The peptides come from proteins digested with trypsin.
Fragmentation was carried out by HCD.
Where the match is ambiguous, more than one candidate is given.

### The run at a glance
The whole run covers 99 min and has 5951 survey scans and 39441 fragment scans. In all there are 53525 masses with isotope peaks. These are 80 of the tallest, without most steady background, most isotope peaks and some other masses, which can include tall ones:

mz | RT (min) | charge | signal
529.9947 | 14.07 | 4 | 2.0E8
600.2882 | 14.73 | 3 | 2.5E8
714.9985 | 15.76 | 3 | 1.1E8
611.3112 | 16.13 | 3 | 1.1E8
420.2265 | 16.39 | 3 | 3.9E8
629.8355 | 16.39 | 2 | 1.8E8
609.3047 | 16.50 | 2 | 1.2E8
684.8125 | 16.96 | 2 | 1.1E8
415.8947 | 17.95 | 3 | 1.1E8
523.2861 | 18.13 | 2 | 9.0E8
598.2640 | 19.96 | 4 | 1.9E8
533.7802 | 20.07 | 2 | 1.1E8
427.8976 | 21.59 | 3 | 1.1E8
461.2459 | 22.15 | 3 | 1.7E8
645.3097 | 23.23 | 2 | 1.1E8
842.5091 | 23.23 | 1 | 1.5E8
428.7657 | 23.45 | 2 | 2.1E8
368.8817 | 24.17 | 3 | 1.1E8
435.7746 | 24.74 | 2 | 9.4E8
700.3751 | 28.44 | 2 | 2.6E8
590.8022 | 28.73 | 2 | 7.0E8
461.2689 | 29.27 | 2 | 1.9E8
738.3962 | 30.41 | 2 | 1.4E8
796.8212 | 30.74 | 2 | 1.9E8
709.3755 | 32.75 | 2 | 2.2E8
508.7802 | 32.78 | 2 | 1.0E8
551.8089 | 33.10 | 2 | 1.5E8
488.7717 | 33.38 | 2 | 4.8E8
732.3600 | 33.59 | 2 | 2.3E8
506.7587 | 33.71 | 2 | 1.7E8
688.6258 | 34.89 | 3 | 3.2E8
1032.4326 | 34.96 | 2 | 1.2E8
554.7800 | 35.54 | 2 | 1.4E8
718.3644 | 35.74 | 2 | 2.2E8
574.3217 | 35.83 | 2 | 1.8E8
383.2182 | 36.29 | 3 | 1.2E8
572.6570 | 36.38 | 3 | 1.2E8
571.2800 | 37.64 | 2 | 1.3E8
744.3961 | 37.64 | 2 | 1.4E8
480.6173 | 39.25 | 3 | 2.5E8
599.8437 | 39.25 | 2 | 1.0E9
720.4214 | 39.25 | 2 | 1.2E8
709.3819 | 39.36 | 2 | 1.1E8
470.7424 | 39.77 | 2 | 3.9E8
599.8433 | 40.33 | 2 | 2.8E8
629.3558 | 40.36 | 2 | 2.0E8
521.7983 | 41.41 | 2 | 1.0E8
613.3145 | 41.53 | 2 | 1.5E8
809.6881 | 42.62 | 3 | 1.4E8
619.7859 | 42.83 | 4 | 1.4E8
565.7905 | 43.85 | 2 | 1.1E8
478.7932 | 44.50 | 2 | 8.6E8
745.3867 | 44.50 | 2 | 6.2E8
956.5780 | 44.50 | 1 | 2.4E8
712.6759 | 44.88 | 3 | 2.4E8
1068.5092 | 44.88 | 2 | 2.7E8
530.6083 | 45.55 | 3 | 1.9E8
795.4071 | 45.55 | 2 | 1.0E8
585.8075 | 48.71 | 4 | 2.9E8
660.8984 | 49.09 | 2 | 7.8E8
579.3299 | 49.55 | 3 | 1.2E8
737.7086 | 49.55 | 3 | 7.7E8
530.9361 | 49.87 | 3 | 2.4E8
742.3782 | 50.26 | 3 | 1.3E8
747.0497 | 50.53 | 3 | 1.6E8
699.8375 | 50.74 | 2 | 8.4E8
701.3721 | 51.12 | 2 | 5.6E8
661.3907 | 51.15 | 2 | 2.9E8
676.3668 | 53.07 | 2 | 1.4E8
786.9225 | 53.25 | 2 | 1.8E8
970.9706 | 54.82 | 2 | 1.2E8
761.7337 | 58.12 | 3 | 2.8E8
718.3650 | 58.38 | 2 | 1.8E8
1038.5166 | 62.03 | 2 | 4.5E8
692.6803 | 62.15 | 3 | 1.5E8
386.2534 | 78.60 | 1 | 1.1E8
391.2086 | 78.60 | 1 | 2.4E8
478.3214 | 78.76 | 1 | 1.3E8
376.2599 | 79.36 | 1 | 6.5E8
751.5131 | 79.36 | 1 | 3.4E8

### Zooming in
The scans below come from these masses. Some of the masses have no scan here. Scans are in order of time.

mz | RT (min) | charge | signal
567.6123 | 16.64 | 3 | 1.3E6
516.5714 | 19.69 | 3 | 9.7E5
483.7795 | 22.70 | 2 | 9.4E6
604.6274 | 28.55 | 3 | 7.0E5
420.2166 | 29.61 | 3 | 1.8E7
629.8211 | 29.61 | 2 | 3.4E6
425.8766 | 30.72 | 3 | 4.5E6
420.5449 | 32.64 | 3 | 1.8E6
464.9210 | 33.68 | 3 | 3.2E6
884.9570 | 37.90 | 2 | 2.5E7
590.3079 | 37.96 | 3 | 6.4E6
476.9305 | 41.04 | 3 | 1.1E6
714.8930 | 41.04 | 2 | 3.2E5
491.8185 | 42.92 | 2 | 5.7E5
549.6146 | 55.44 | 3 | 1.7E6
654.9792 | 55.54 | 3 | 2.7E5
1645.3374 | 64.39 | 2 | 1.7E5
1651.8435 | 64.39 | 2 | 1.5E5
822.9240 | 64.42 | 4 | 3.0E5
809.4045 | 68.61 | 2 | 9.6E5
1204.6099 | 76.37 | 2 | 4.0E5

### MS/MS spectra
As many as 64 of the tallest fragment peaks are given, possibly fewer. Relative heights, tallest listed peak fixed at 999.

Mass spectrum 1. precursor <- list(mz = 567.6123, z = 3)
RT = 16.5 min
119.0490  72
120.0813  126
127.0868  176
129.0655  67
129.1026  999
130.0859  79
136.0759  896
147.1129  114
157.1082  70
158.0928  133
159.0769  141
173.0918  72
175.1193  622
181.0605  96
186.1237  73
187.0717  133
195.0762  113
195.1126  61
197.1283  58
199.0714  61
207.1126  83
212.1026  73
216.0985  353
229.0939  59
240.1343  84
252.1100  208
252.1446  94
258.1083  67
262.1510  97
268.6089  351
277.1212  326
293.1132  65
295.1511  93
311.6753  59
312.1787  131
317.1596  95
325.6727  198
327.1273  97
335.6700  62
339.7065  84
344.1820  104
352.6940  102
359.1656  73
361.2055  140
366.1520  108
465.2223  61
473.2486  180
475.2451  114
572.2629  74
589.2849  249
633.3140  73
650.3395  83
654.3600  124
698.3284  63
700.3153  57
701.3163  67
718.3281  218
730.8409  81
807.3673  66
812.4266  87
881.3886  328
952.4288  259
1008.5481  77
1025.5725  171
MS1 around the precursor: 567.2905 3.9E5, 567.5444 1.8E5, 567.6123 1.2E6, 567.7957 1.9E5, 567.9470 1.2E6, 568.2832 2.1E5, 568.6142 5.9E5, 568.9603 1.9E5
Peptide: LK(+43.01)HNNVAYENYHR (65%); else (+43.01)-LKHNNVAYENYHR (20%); else none of these (15%)
Labelled peaks under the best match:
136.0759: Y immonium
157.1082: y1-H2O
158.0928: y1-NH3
175.1193: y1
312.1787: y2
317.1596: b5-NH3²⁺
325.6727: b5²⁺
366.1520: int HNN
465.2223: int HNNV
475.2451: y3
572.2629: y4-NH3
589.2849: y4
633.3140: b5-NH3
650.3395: b5
700.3153: y5-H2O
718.3281: y5
881.3886: y6
952.4288: y7

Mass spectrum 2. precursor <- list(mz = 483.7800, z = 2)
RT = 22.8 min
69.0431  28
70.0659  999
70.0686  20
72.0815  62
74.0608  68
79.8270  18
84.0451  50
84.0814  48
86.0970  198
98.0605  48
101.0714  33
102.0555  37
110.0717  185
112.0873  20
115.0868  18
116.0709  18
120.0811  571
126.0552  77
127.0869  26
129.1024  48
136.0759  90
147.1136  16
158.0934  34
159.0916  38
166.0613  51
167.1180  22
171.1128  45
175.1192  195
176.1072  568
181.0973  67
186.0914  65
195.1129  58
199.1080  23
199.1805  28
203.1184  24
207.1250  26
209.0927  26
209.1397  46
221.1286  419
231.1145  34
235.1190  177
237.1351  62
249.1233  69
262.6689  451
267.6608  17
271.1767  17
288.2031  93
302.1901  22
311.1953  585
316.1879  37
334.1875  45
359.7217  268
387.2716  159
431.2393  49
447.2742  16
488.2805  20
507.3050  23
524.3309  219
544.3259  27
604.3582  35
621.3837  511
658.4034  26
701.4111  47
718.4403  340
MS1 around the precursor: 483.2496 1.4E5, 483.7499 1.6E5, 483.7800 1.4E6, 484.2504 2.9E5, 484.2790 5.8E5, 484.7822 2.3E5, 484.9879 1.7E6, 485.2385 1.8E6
Peptide: FTPPHVIR (99%)
Labelled peaks:
70.0659: P immonium
72.0815: V immonium
74.0608: T immonium
86.0970: L/I immonium
110.0717: H immonium
112.0873: R-NH3 immonium
120.0811: F immonium
158.0934: y1-NH3
167.1180: int PP-CO
171.1128: int TP-CO
175.1192: y1
181.0973: int TP-H2O
195.1129: int PP
199.1080: int TP
207.1250: int PH-CO
209.1397: int HV-CO
221.1286: a2
231.1145: b2-H2O
235.1190: int PH
237.1351: int HV
249.1233: b2
262.6689: y4²⁺
271.1767: y2-NH3
288.2031: y2
311.1953: y5²⁺
334.1875: int PHV
359.7217: y6²⁺
387.2716: y3
431.2393: int PPHV
447.2742: int PHVI
507.3050: y4-NH3
524.3309: y4
544.3259: int PPHVI
604.3582: y5-NH3
621.3837: y5
701.4111: y6-NH3
718.4403: y6

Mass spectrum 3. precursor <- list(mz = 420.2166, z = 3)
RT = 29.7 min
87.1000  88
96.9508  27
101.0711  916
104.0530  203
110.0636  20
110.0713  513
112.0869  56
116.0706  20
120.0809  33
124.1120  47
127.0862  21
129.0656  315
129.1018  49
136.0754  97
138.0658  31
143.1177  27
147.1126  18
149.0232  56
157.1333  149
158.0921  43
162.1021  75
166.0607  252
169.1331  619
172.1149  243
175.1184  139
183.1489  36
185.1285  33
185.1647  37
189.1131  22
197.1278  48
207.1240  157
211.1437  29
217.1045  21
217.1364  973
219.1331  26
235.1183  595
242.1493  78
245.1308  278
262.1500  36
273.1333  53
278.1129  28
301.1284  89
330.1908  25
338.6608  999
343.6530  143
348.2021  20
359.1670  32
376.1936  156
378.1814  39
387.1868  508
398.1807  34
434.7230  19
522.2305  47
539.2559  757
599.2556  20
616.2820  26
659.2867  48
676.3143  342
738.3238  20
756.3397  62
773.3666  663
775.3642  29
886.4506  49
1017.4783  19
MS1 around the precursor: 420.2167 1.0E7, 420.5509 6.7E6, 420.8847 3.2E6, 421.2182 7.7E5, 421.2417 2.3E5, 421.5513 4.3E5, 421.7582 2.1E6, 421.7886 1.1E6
Peptide: GALMLPHYNSR (99%)
Labelled peaks:
101.0711: a2
104.0530: M immonium
110.0713: H immonium
112.0869: R-NH3 immonium
129.0656: b2
136.0754: Y immonium
157.1333: int AL-CO
158.0921: y1-NH3
175.1184: y1
183.1489: int LP-CO
185.1285: int AL
207.1240: int PH-CO
211.1437: int LP
217.1364: int LM-CO
235.1183: int PH
242.1493: b3
245.1308: int LM
262.1500: y2
273.1333: int HY-CO
278.1129: int YN
301.1284: int HY
338.6608: y5²⁺
348.2021: int LPH
359.1670: y3-NH3
376.1936: y3
378.1814: y6-H2O²⁺
387.1868: y6²⁺
398.1807: int PHY
434.7230: y7-H2O²⁺
522.2305: y4-NH3
539.2559: y4
599.2556: int PHYNS
659.2867: y5-NH3
676.3143: y5
756.3397: y6-NH3
773.3666: y6
886.4506: y7

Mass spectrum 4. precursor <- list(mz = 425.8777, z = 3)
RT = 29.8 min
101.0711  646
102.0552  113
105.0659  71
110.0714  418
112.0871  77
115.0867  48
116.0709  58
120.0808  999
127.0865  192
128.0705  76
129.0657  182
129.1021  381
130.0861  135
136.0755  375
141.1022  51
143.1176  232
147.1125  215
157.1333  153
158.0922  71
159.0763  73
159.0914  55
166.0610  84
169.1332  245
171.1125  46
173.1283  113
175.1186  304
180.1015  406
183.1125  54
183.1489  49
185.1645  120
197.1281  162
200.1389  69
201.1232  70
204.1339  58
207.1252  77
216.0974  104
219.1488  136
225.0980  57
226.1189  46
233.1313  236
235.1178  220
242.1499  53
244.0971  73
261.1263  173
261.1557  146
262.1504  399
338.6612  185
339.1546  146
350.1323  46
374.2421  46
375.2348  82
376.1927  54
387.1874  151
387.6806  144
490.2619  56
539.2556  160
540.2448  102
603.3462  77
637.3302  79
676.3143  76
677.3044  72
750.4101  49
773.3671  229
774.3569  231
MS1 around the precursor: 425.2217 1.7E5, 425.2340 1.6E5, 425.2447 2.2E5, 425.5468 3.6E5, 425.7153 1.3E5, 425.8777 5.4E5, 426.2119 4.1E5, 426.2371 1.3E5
Compared with scan 3, this peptide measures about 16.98 Da heavier. Recurring here: that scan's b2, b3, y1 and y2.
Peptide: GALM(+15.99)LPHYN(+0.98)SR (60%); else GALM(+15.99)LPHYNSR selected as M+1 (5%); else none of these (35%)
Labelled peaks under the best match:
101.0711: a2
110.0714: H immonium
112.0871: R-NH3 immonium
129.0657: b2
136.0755: Y immonium
158.0922: y1-NH3
175.1186: y1
242.1499: b3
262.1504: y2
339.1546: y5²⁺
387.6806: y6²⁺
540.2448: y4
677.3044: y5
774.3569: y6

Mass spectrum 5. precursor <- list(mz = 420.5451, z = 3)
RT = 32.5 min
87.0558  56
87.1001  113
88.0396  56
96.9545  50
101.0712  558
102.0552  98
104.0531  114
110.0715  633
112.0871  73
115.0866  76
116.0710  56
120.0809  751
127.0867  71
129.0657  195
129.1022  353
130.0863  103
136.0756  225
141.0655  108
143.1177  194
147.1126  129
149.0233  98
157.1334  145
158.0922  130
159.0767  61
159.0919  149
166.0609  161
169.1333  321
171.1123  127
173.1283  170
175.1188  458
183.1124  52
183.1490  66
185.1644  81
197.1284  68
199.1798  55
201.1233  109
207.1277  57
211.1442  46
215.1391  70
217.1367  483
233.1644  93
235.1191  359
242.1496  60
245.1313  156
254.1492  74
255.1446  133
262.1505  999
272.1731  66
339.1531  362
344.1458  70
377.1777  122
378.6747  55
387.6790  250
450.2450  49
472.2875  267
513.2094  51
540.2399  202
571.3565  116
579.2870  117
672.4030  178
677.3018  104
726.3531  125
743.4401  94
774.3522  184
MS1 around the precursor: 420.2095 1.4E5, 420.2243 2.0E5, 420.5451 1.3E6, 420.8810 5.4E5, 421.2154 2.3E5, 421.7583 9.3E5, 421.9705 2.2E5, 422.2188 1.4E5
Against scan 3, this peptide measures about 0.99 Da heavier. The peaks in common include that scan's b2, b3, y1 and y2. Shifted by that mass, divided by the ion's charge: that scan's y3 to 377.1777, y4 to 540.2399, y5 to 677.3018, y5²⁺ to 339.1531, y6 to 774.3522.
Peptide: GALMLPHYN(+0.98)SR (99%)
Labelled peaks:
101.0712: a2
104.0531: M immonium
110.0715: H immonium
112.0871: R-NH3 immonium
129.0657: b2
136.0756: Y immonium
158.0922: y1-NH3
175.1188: y1
183.1490: int LP-CO
211.1442: int LP
217.1367: int LM-CO
235.1191: int PH
242.1496: b3
245.1313: int LM
262.1505: y2
339.1531: y5²⁺
377.1777: y3
378.6747: y6-H2O²⁺
387.6790: y6²⁺
513.2094: int PHYN(+0.98)
540.2399: y4
677.3018: y5
774.3522: y6

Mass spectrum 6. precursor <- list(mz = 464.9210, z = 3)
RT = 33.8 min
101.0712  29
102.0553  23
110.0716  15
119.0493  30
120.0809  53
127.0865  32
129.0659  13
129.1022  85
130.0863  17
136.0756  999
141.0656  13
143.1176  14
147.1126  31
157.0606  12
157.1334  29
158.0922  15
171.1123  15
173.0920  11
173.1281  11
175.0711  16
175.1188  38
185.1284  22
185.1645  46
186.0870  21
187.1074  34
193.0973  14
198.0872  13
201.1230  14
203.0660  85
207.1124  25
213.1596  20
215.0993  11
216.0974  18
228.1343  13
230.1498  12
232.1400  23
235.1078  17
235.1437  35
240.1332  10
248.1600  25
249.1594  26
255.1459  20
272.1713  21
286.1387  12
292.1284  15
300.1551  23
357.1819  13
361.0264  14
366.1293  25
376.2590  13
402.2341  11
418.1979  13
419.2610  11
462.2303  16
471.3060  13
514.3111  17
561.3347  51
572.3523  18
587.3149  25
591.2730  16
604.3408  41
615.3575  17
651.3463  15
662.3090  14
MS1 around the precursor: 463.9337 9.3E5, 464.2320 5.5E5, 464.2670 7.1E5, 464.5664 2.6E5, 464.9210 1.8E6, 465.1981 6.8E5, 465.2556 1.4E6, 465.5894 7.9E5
Peptide: LADVAGYVGQK(+43.01)TK (75%); else none of these (25%)
Labelled peaks:
101.0712: Q immonium
129.0659: int AG
129.1022: y1-H2O
130.0863: y1-NH3
136.0756: Y immonium
143.1176: int VA-CO
147.1126: y1
157.1334: a2
158.0922: int GQ-CO
171.1123: int VA
185.1284: b2
186.0870: int GQ
228.1343: int VAG
230.1498: y2-H2O
248.1600: y2
286.1387: int ADV
292.1284: int AGY
300.1551: b3
402.2341: y3-NH3
419.2610: y3
587.3149: y5-NH3
604.3408: y5

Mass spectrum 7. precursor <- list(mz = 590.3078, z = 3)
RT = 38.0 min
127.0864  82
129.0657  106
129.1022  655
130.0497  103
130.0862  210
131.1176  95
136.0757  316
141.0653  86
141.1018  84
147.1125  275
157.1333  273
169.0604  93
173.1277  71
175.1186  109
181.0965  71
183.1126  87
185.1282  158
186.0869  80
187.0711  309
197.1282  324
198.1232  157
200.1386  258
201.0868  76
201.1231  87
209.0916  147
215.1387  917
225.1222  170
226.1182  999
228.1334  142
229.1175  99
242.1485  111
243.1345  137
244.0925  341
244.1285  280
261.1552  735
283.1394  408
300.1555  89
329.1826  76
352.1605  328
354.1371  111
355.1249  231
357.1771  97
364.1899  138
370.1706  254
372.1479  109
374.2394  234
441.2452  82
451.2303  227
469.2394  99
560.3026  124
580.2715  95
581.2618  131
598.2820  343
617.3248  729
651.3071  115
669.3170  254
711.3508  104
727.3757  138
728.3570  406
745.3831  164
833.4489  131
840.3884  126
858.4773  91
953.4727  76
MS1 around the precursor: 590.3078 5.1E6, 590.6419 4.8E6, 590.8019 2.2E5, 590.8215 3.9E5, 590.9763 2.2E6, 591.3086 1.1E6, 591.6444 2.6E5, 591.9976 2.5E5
Peptide: ELPQGSVEALQGGEINK (99%)
Labelled peaks:
129.1022: y1-H2O
130.0862: y1-NH3
147.1125: y1
215.1387: a2
225.1222: b2-H2O
243.1345: b2
244.0925: int GGE
244.1285: y2-NH3
261.1552: y2
283.1394: int PQG
300.1555: int VEA
357.1771: int EIN
364.1899: y7-H2O²⁺
370.1706: int PQGS
372.1479: int QGGE
374.2394: y3
469.2394: int PQGSV
560.3026: y5
598.2820: int PQGSVE
617.3248: y6
727.3757: y7-H2O
728.3570: y7-NH3
745.3831: y7

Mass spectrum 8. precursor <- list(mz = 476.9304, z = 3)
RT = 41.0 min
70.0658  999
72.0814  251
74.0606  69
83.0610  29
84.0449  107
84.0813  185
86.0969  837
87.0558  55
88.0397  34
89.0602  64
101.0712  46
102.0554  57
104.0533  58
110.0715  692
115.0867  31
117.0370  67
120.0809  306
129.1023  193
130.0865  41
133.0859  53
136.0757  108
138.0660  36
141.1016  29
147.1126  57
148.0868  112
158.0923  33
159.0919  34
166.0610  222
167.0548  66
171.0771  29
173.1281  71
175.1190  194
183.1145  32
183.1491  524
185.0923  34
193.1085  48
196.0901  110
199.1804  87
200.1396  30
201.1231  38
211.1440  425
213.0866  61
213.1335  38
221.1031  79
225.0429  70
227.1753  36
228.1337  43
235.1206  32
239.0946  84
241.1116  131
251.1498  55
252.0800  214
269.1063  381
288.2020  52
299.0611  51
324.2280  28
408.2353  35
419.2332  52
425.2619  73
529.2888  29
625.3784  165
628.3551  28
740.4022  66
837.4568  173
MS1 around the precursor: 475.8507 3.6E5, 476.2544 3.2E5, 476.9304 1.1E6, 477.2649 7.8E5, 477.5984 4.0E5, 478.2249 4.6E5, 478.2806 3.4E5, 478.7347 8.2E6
Peptide: MHPLLPDSLHLR (99%)
Labelled peaks:
70.0658: P immonium
86.0969: L/I immonium
88.0397: D immonium
104.0533: M immonium
110.0715: H immonium
158.0923: y1-NH3
173.1281: int SL-CO
175.1190: y1
183.1145: int SL-H2O
183.1491: int PL-CO
185.0923: int PD-CO
199.1804: int LL-CO
201.1231: int SL
211.1440: int PL
213.0866: int PD
213.1335: y3²⁺
227.1753: int LL
235.1206: int HP
241.1116: a2
251.1498: int LH
269.1063: b2
288.2020: y2
324.2280: int PLL
408.2353: y3-NH3
419.2332: y7²⁺
425.2619: y3
625.3784: y5
740.4022: y6
837.4568: y7

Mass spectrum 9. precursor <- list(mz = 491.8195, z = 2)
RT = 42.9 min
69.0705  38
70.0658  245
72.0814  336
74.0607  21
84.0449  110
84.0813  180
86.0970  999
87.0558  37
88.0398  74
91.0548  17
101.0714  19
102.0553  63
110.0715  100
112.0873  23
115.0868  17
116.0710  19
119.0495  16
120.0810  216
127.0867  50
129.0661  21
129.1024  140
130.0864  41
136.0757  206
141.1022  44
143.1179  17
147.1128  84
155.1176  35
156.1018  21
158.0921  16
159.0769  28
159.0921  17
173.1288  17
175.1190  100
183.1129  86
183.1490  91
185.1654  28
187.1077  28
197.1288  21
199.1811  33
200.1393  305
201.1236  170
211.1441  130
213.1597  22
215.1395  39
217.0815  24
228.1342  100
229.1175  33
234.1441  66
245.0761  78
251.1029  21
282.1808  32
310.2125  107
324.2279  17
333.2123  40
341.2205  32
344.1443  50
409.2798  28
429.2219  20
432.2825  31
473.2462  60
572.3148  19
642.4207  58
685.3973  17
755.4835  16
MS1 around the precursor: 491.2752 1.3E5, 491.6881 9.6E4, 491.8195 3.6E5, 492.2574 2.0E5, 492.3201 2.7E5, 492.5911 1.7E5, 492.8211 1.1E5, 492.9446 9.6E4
Peptide: NLLPIVVSK (99%)
Labelled peaks:
70.0658: P immonium
72.0814: V immonium
84.0813: K-NH3 immonium
86.0970: L/I immonium
87.0558: a1
129.1024: y1-H2O
130.0864: y1-NH3
147.1128: y1
183.1490: int LP-CO
185.1654: int IV-CO
187.1077: int VS
200.1393: a2
211.1441: int LP
213.1597: int IV
228.1342: b2
234.1441: y2
310.2125: int PIV
324.2279: int LLP
333.2123: y3
341.2205: b3
409.2798: int PIVV
432.2825: y4
642.4207: y6

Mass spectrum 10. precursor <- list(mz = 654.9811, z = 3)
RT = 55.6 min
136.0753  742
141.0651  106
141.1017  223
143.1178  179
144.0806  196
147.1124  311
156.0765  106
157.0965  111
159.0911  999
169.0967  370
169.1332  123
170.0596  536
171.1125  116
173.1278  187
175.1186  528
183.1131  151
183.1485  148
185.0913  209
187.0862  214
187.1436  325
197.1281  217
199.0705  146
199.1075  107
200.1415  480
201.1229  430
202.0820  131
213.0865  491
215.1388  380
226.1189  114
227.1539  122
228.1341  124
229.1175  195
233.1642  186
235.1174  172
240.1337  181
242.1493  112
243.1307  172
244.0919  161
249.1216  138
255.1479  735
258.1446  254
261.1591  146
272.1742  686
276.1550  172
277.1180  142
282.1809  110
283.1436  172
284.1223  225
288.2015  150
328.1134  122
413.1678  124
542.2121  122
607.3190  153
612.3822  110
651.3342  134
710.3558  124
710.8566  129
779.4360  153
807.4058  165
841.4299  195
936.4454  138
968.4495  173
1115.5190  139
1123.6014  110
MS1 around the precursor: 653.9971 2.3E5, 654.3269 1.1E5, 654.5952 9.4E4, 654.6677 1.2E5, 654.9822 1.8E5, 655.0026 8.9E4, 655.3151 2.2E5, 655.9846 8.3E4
Peptide: WLEDPDAEEVKEFVEK (90%)
Labelled peaks:
147.1124: y1
159.0911: W immonium
258.1446: y2-H2O
272.1742: a2
276.1550: y2
651.3342: y5
710.3558: y12²⁺
710.8566: y12²⁺ isotope
779.4360: y6

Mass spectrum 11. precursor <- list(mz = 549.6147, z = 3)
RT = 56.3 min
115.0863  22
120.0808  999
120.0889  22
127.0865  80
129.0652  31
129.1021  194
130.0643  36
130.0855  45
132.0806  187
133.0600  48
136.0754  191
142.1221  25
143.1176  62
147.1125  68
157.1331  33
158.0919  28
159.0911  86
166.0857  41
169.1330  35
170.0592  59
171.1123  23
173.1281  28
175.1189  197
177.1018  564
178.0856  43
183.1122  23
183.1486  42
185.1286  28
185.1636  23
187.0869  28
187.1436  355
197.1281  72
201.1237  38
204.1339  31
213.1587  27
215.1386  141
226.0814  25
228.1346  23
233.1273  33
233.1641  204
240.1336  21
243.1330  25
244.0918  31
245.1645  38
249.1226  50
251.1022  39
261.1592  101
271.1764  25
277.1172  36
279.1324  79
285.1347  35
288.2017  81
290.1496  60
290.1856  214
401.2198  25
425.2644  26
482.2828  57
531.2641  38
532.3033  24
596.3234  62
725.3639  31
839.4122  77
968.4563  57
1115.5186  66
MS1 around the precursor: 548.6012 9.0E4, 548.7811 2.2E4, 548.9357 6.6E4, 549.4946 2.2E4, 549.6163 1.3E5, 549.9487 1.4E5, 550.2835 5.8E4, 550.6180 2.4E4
Peptide: (+57.02)-FLTLFENENGHIR (40%); else none of these (60%)
Labelled peaks:
120.0808: F immonium
158.0919: y1-NH3
175.1189: y1
177.1018: a1
187.1436: int LT-CO
197.1281: int LT-H2O
215.1386: int LT
226.0814: int EN-H2O
233.1641: int LF-CO
244.0918: int EN
249.1226: int FE-CO
261.1592: int LF
271.1764: y2-NH3
277.1172: int FE
288.2017: y2
290.1496: y5-NH3²⁺
290.1856: a2
401.2198: b3-H2O
425.2644: y3
482.2828: y4
532.3033: b4
596.3234: y5
725.3639: y6
839.4122: y7
968.4563: y8
1115.5186: y9

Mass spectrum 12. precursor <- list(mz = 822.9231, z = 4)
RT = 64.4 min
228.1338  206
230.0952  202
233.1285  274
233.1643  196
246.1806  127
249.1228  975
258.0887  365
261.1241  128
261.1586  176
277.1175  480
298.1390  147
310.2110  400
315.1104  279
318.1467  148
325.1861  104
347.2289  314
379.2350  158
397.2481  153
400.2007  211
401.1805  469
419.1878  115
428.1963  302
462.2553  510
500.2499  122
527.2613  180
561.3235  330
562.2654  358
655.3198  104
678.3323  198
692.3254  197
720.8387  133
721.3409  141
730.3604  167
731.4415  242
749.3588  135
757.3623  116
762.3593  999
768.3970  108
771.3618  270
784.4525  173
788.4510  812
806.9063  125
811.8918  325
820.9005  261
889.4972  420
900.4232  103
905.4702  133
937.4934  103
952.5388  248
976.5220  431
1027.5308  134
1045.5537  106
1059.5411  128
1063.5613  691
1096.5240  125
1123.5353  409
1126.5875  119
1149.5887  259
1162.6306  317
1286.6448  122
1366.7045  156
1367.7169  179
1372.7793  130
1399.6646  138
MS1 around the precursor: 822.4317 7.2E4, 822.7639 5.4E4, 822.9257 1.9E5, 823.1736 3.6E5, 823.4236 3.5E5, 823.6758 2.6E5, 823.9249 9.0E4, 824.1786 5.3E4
Peptide: FEPC(+57.02)GLVQLHAM(+15.99)PYGTVPIVSSTGGLVDTVK (90%)
Labelled peaks:
228.1338: int GGL
246.1806: y2
249.1228: a2
277.1175: b2
310.2110: int VPI
315.1104: int PC(+57.02)G
318.1467: int PYG
347.2289: y3
428.1963: int PC(+57.02)GL
462.2553: y4
527.2613: int PC(+57.02)GLV
561.3235: y5
655.3198: int PC(+57.02)GLVQ
788.4510: y8
889.4972: y9
900.4232: b16-H2O²⁺
976.5220: y10
1045.5537: y11-H2O
1063.5613: y11
1162.6306: y12

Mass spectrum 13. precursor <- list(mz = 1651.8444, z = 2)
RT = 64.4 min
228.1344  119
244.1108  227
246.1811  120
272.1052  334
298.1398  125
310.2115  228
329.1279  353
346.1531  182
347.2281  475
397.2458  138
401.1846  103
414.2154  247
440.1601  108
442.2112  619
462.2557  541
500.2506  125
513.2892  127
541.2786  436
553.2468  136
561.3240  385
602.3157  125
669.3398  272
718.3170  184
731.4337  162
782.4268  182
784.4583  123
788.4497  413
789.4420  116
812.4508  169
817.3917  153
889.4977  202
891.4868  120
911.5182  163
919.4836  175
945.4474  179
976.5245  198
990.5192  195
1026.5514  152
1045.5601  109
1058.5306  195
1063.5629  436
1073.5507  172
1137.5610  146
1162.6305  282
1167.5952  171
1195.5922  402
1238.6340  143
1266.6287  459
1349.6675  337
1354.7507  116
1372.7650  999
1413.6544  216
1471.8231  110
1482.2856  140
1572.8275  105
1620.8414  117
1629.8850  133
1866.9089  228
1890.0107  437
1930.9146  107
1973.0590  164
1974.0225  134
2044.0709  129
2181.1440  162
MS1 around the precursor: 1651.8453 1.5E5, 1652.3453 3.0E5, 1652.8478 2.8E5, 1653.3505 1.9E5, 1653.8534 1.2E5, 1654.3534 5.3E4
Against scan 12, this peptide measures about 14.01 Da heavier. Shared peaks include scan 12's y3, y4, y5, y8, y9, y10, y11 and y12.
Peptide: FEPC(+71.04)GLVQLHAM(+15.99)PYGTVPIVSSTGGLVDTVK (70%); else none of these (30%)
Labelled peaks:
228.1344: int VQ
244.1108: int PC(+71.04)-CO
246.1811: y2
272.1052: int PC(+71.04)
310.2115: int VPI
329.1279: int PC(+71.04)G
347.2281: y3
397.2458: int PIVS
442.2112: int PC(+71.04)GL
462.2557: y4
541.2786: int PC(+71.04)GLV
561.3240: y5
669.3398: int PC(+71.04)GLVQ
718.3170: b6
731.4337: y7
788.4497: y8
817.3917: b7
889.4977: y9
945.4474: b8
976.5245: y10
1045.5601: y11-H2O
1058.5306: b9
1063.5629: y11
1162.6305: y12
1167.5952: a10
1195.5922: b10
1238.6340: a11
1266.6287: b11
1349.6675: b12-CH4SO
1354.7507: y14-H2O
1372.7650: y14
1413.6544: b12
1471.8231: y15
1629.8850: y17
1866.9089: b17-CH4SO
1890.0107: y19
1930.9146: b17
1973.0590: y20-CH4SO
2181.1440: y22-CH4SO

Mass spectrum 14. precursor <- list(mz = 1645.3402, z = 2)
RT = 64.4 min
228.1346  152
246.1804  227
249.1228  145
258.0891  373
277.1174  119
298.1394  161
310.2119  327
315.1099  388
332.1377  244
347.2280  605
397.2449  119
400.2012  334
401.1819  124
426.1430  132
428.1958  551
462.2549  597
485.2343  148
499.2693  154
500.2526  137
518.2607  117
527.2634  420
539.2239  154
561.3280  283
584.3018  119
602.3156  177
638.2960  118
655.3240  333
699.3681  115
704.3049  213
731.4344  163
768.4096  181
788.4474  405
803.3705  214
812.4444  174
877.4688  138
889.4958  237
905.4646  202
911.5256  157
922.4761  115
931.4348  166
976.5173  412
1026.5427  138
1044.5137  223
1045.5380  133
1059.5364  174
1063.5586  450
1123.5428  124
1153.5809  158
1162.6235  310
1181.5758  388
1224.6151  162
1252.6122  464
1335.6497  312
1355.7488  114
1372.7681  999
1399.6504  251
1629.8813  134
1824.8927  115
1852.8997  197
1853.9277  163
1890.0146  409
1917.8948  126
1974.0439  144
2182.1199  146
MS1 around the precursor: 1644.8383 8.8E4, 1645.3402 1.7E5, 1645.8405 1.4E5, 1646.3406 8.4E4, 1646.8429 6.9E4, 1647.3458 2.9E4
Peptide: FEPC(+57.02)GLVQLHAM(+15.99)PYGTVPIVSSTGGLVDTVK selected as M+1 (99%)
Labelled peaks:
228.1346: int VQ
246.1804: y2
249.1228: a2
258.0891: int PC(+57.02)
277.1174: b2
310.2119: int VPI
315.1099: int PC(+57.02)G
347.2280: y3
397.2449: int PIVS
428.1958: int PC(+57.02)GL
462.2549: y4
518.2607: int PYGTV
527.2634: int PC(+57.02)GLV
561.3280: y5
655.3240: int PC(+57.02)GLVQ
704.3049: b6
731.4344: y7
788.4474: y8
803.3705: b7
889.4958: y9
931.4348: b8
976.5173: y10
1044.5137: b9
1045.5380: y11-H2O
1063.5586: y11
1153.5809: a10
1162.6235: y12
1181.5758: b10
1224.6151: a11
1252.6122: b11
1335.6497: b12-CH4SO
1355.7488: y14-NH3
1372.7681: y14
1399.6504: b12
1852.8997: b17-CH4SO
1890.0146: y19

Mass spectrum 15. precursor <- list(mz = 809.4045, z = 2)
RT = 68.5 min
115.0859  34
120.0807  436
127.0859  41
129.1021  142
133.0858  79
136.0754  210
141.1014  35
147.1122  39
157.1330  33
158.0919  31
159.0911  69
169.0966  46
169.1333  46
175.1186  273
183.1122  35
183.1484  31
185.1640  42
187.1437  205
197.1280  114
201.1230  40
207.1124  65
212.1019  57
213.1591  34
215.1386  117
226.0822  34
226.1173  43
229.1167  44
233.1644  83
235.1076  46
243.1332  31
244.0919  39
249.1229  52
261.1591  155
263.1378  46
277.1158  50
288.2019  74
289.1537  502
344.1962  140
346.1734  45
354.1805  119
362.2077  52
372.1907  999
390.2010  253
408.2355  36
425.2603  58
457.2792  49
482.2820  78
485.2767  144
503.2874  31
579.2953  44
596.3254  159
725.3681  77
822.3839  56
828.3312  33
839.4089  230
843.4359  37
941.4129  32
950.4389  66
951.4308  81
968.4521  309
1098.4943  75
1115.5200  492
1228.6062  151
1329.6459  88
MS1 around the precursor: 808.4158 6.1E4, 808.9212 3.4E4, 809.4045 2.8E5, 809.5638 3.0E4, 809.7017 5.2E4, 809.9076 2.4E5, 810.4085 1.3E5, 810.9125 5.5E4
Peptide: (+27.99)-FLTLFENENGHIR (85%); else none of these (15%)
Labelled peaks:
120.0807: F immonium
158.0919: y1-NH3
175.1186: y1
187.1437: int LT-CO
197.1280: int LT-H2O
215.1386: int LT
226.0822: int EN-H2O
244.0919: int EN
249.1229: int FE-CO
261.1591: a2
277.1158: int FE
288.2019: y2
289.1537: b2
354.1805: y6-H2O²⁺
362.2077: a3
372.1907: b3-H2O
390.2010: b3
408.2355: y3-NH3
425.2603: y3
482.2820: y4
485.2767: b4-H2O
503.2874: b4
579.2953: y5-NH3
596.3254: y5
725.3681: y6
822.3839: y7-NH3
839.4089: y7
950.4389: y8-H2O
951.4308: y8-NH3
968.4521: y8
1098.4943: y9-NH3
1115.5200: y9
1228.6062: y10
1329.6459: y11

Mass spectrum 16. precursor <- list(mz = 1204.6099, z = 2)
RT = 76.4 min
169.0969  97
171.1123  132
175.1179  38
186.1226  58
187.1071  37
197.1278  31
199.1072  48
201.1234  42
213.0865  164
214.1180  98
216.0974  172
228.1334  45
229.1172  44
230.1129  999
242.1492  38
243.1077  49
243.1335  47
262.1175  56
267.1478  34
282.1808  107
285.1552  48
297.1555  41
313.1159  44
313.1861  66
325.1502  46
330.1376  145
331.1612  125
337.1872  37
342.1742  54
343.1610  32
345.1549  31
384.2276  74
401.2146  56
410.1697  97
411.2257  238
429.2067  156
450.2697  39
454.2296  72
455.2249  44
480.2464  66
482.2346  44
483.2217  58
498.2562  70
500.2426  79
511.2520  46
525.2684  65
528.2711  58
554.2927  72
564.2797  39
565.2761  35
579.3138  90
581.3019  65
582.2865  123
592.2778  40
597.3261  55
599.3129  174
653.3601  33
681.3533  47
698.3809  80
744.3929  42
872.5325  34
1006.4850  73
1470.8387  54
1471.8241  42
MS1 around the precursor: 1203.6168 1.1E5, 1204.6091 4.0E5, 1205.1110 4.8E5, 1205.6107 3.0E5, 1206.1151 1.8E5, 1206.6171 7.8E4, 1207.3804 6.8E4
Peptide: AVSQNVVPALESVFFDLNFTPN (90%)
Labelled peaks:
171.1123: b2
213.0865: y2-NH3
230.1129: y2
282.1808: int PAL
313.1861: int NVV
330.1376: int SQN
331.1612: y3
342.1742: int QNV
343.1610: int DLN
410.1697: int FFD
411.2257: int PALE
429.2067: int VSQN
482.2346: b5-H2O
483.2217: b5-NH3
498.2562: int PALES
500.2426: b5
581.3019: b6-H2O
582.2865: b6-NH3
597.3261: int PALESV
599.3129: b6
681.3533: b7-NH3
698.3809: b7

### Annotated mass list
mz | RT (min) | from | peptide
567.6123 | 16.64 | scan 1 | LK(+43.01)HNNVAYENYHR (site uncertain)
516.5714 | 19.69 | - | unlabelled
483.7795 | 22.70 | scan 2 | FTPPHVIR
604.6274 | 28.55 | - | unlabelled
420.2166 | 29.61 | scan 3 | GALMLPHYNSR
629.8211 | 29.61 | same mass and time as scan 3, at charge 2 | GALMLPHYNSR
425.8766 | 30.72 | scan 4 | GALM(+15.99)LPHYN(+0.98)SR (uncertain)
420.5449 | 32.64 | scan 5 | GALMLPHYN(+0.98)SR
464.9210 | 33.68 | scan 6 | LADVAGYVGQK(+43.01)TK (uncertain)
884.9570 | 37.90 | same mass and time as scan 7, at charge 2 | ELPQGSVEALQGGEINK
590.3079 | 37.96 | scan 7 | ELPQGSVEALQGGEINK
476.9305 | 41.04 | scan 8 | MHPLLPDSLHLR
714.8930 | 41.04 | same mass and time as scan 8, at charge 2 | MHPLLPDSLHLR
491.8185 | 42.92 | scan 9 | NLLPIVVSK
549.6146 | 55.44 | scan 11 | (+57.02)-FLTLFENENGHIR (only a guess)
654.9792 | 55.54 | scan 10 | WLEDPDAEEVKEFVEK
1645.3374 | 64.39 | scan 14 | FEPC(+57.02)GLVQLHAM(+15.99)PYGTVPIVSSTGGLVDTVK selected as M+1
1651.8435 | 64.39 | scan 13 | FEPC(+71.04)GLVQLHAM(+15.99)PYGTVPIVSSTGGLVDTVK (uncertain)
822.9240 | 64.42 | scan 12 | FEPC(+57.02)GLVQLHAM(+15.99)PYGTVPIVSSTGGLVDTVK
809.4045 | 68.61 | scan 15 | (+27.99)-FLTLFENENGHIR
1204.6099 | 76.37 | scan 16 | AVSQNVVPALESVFFDLNFTPN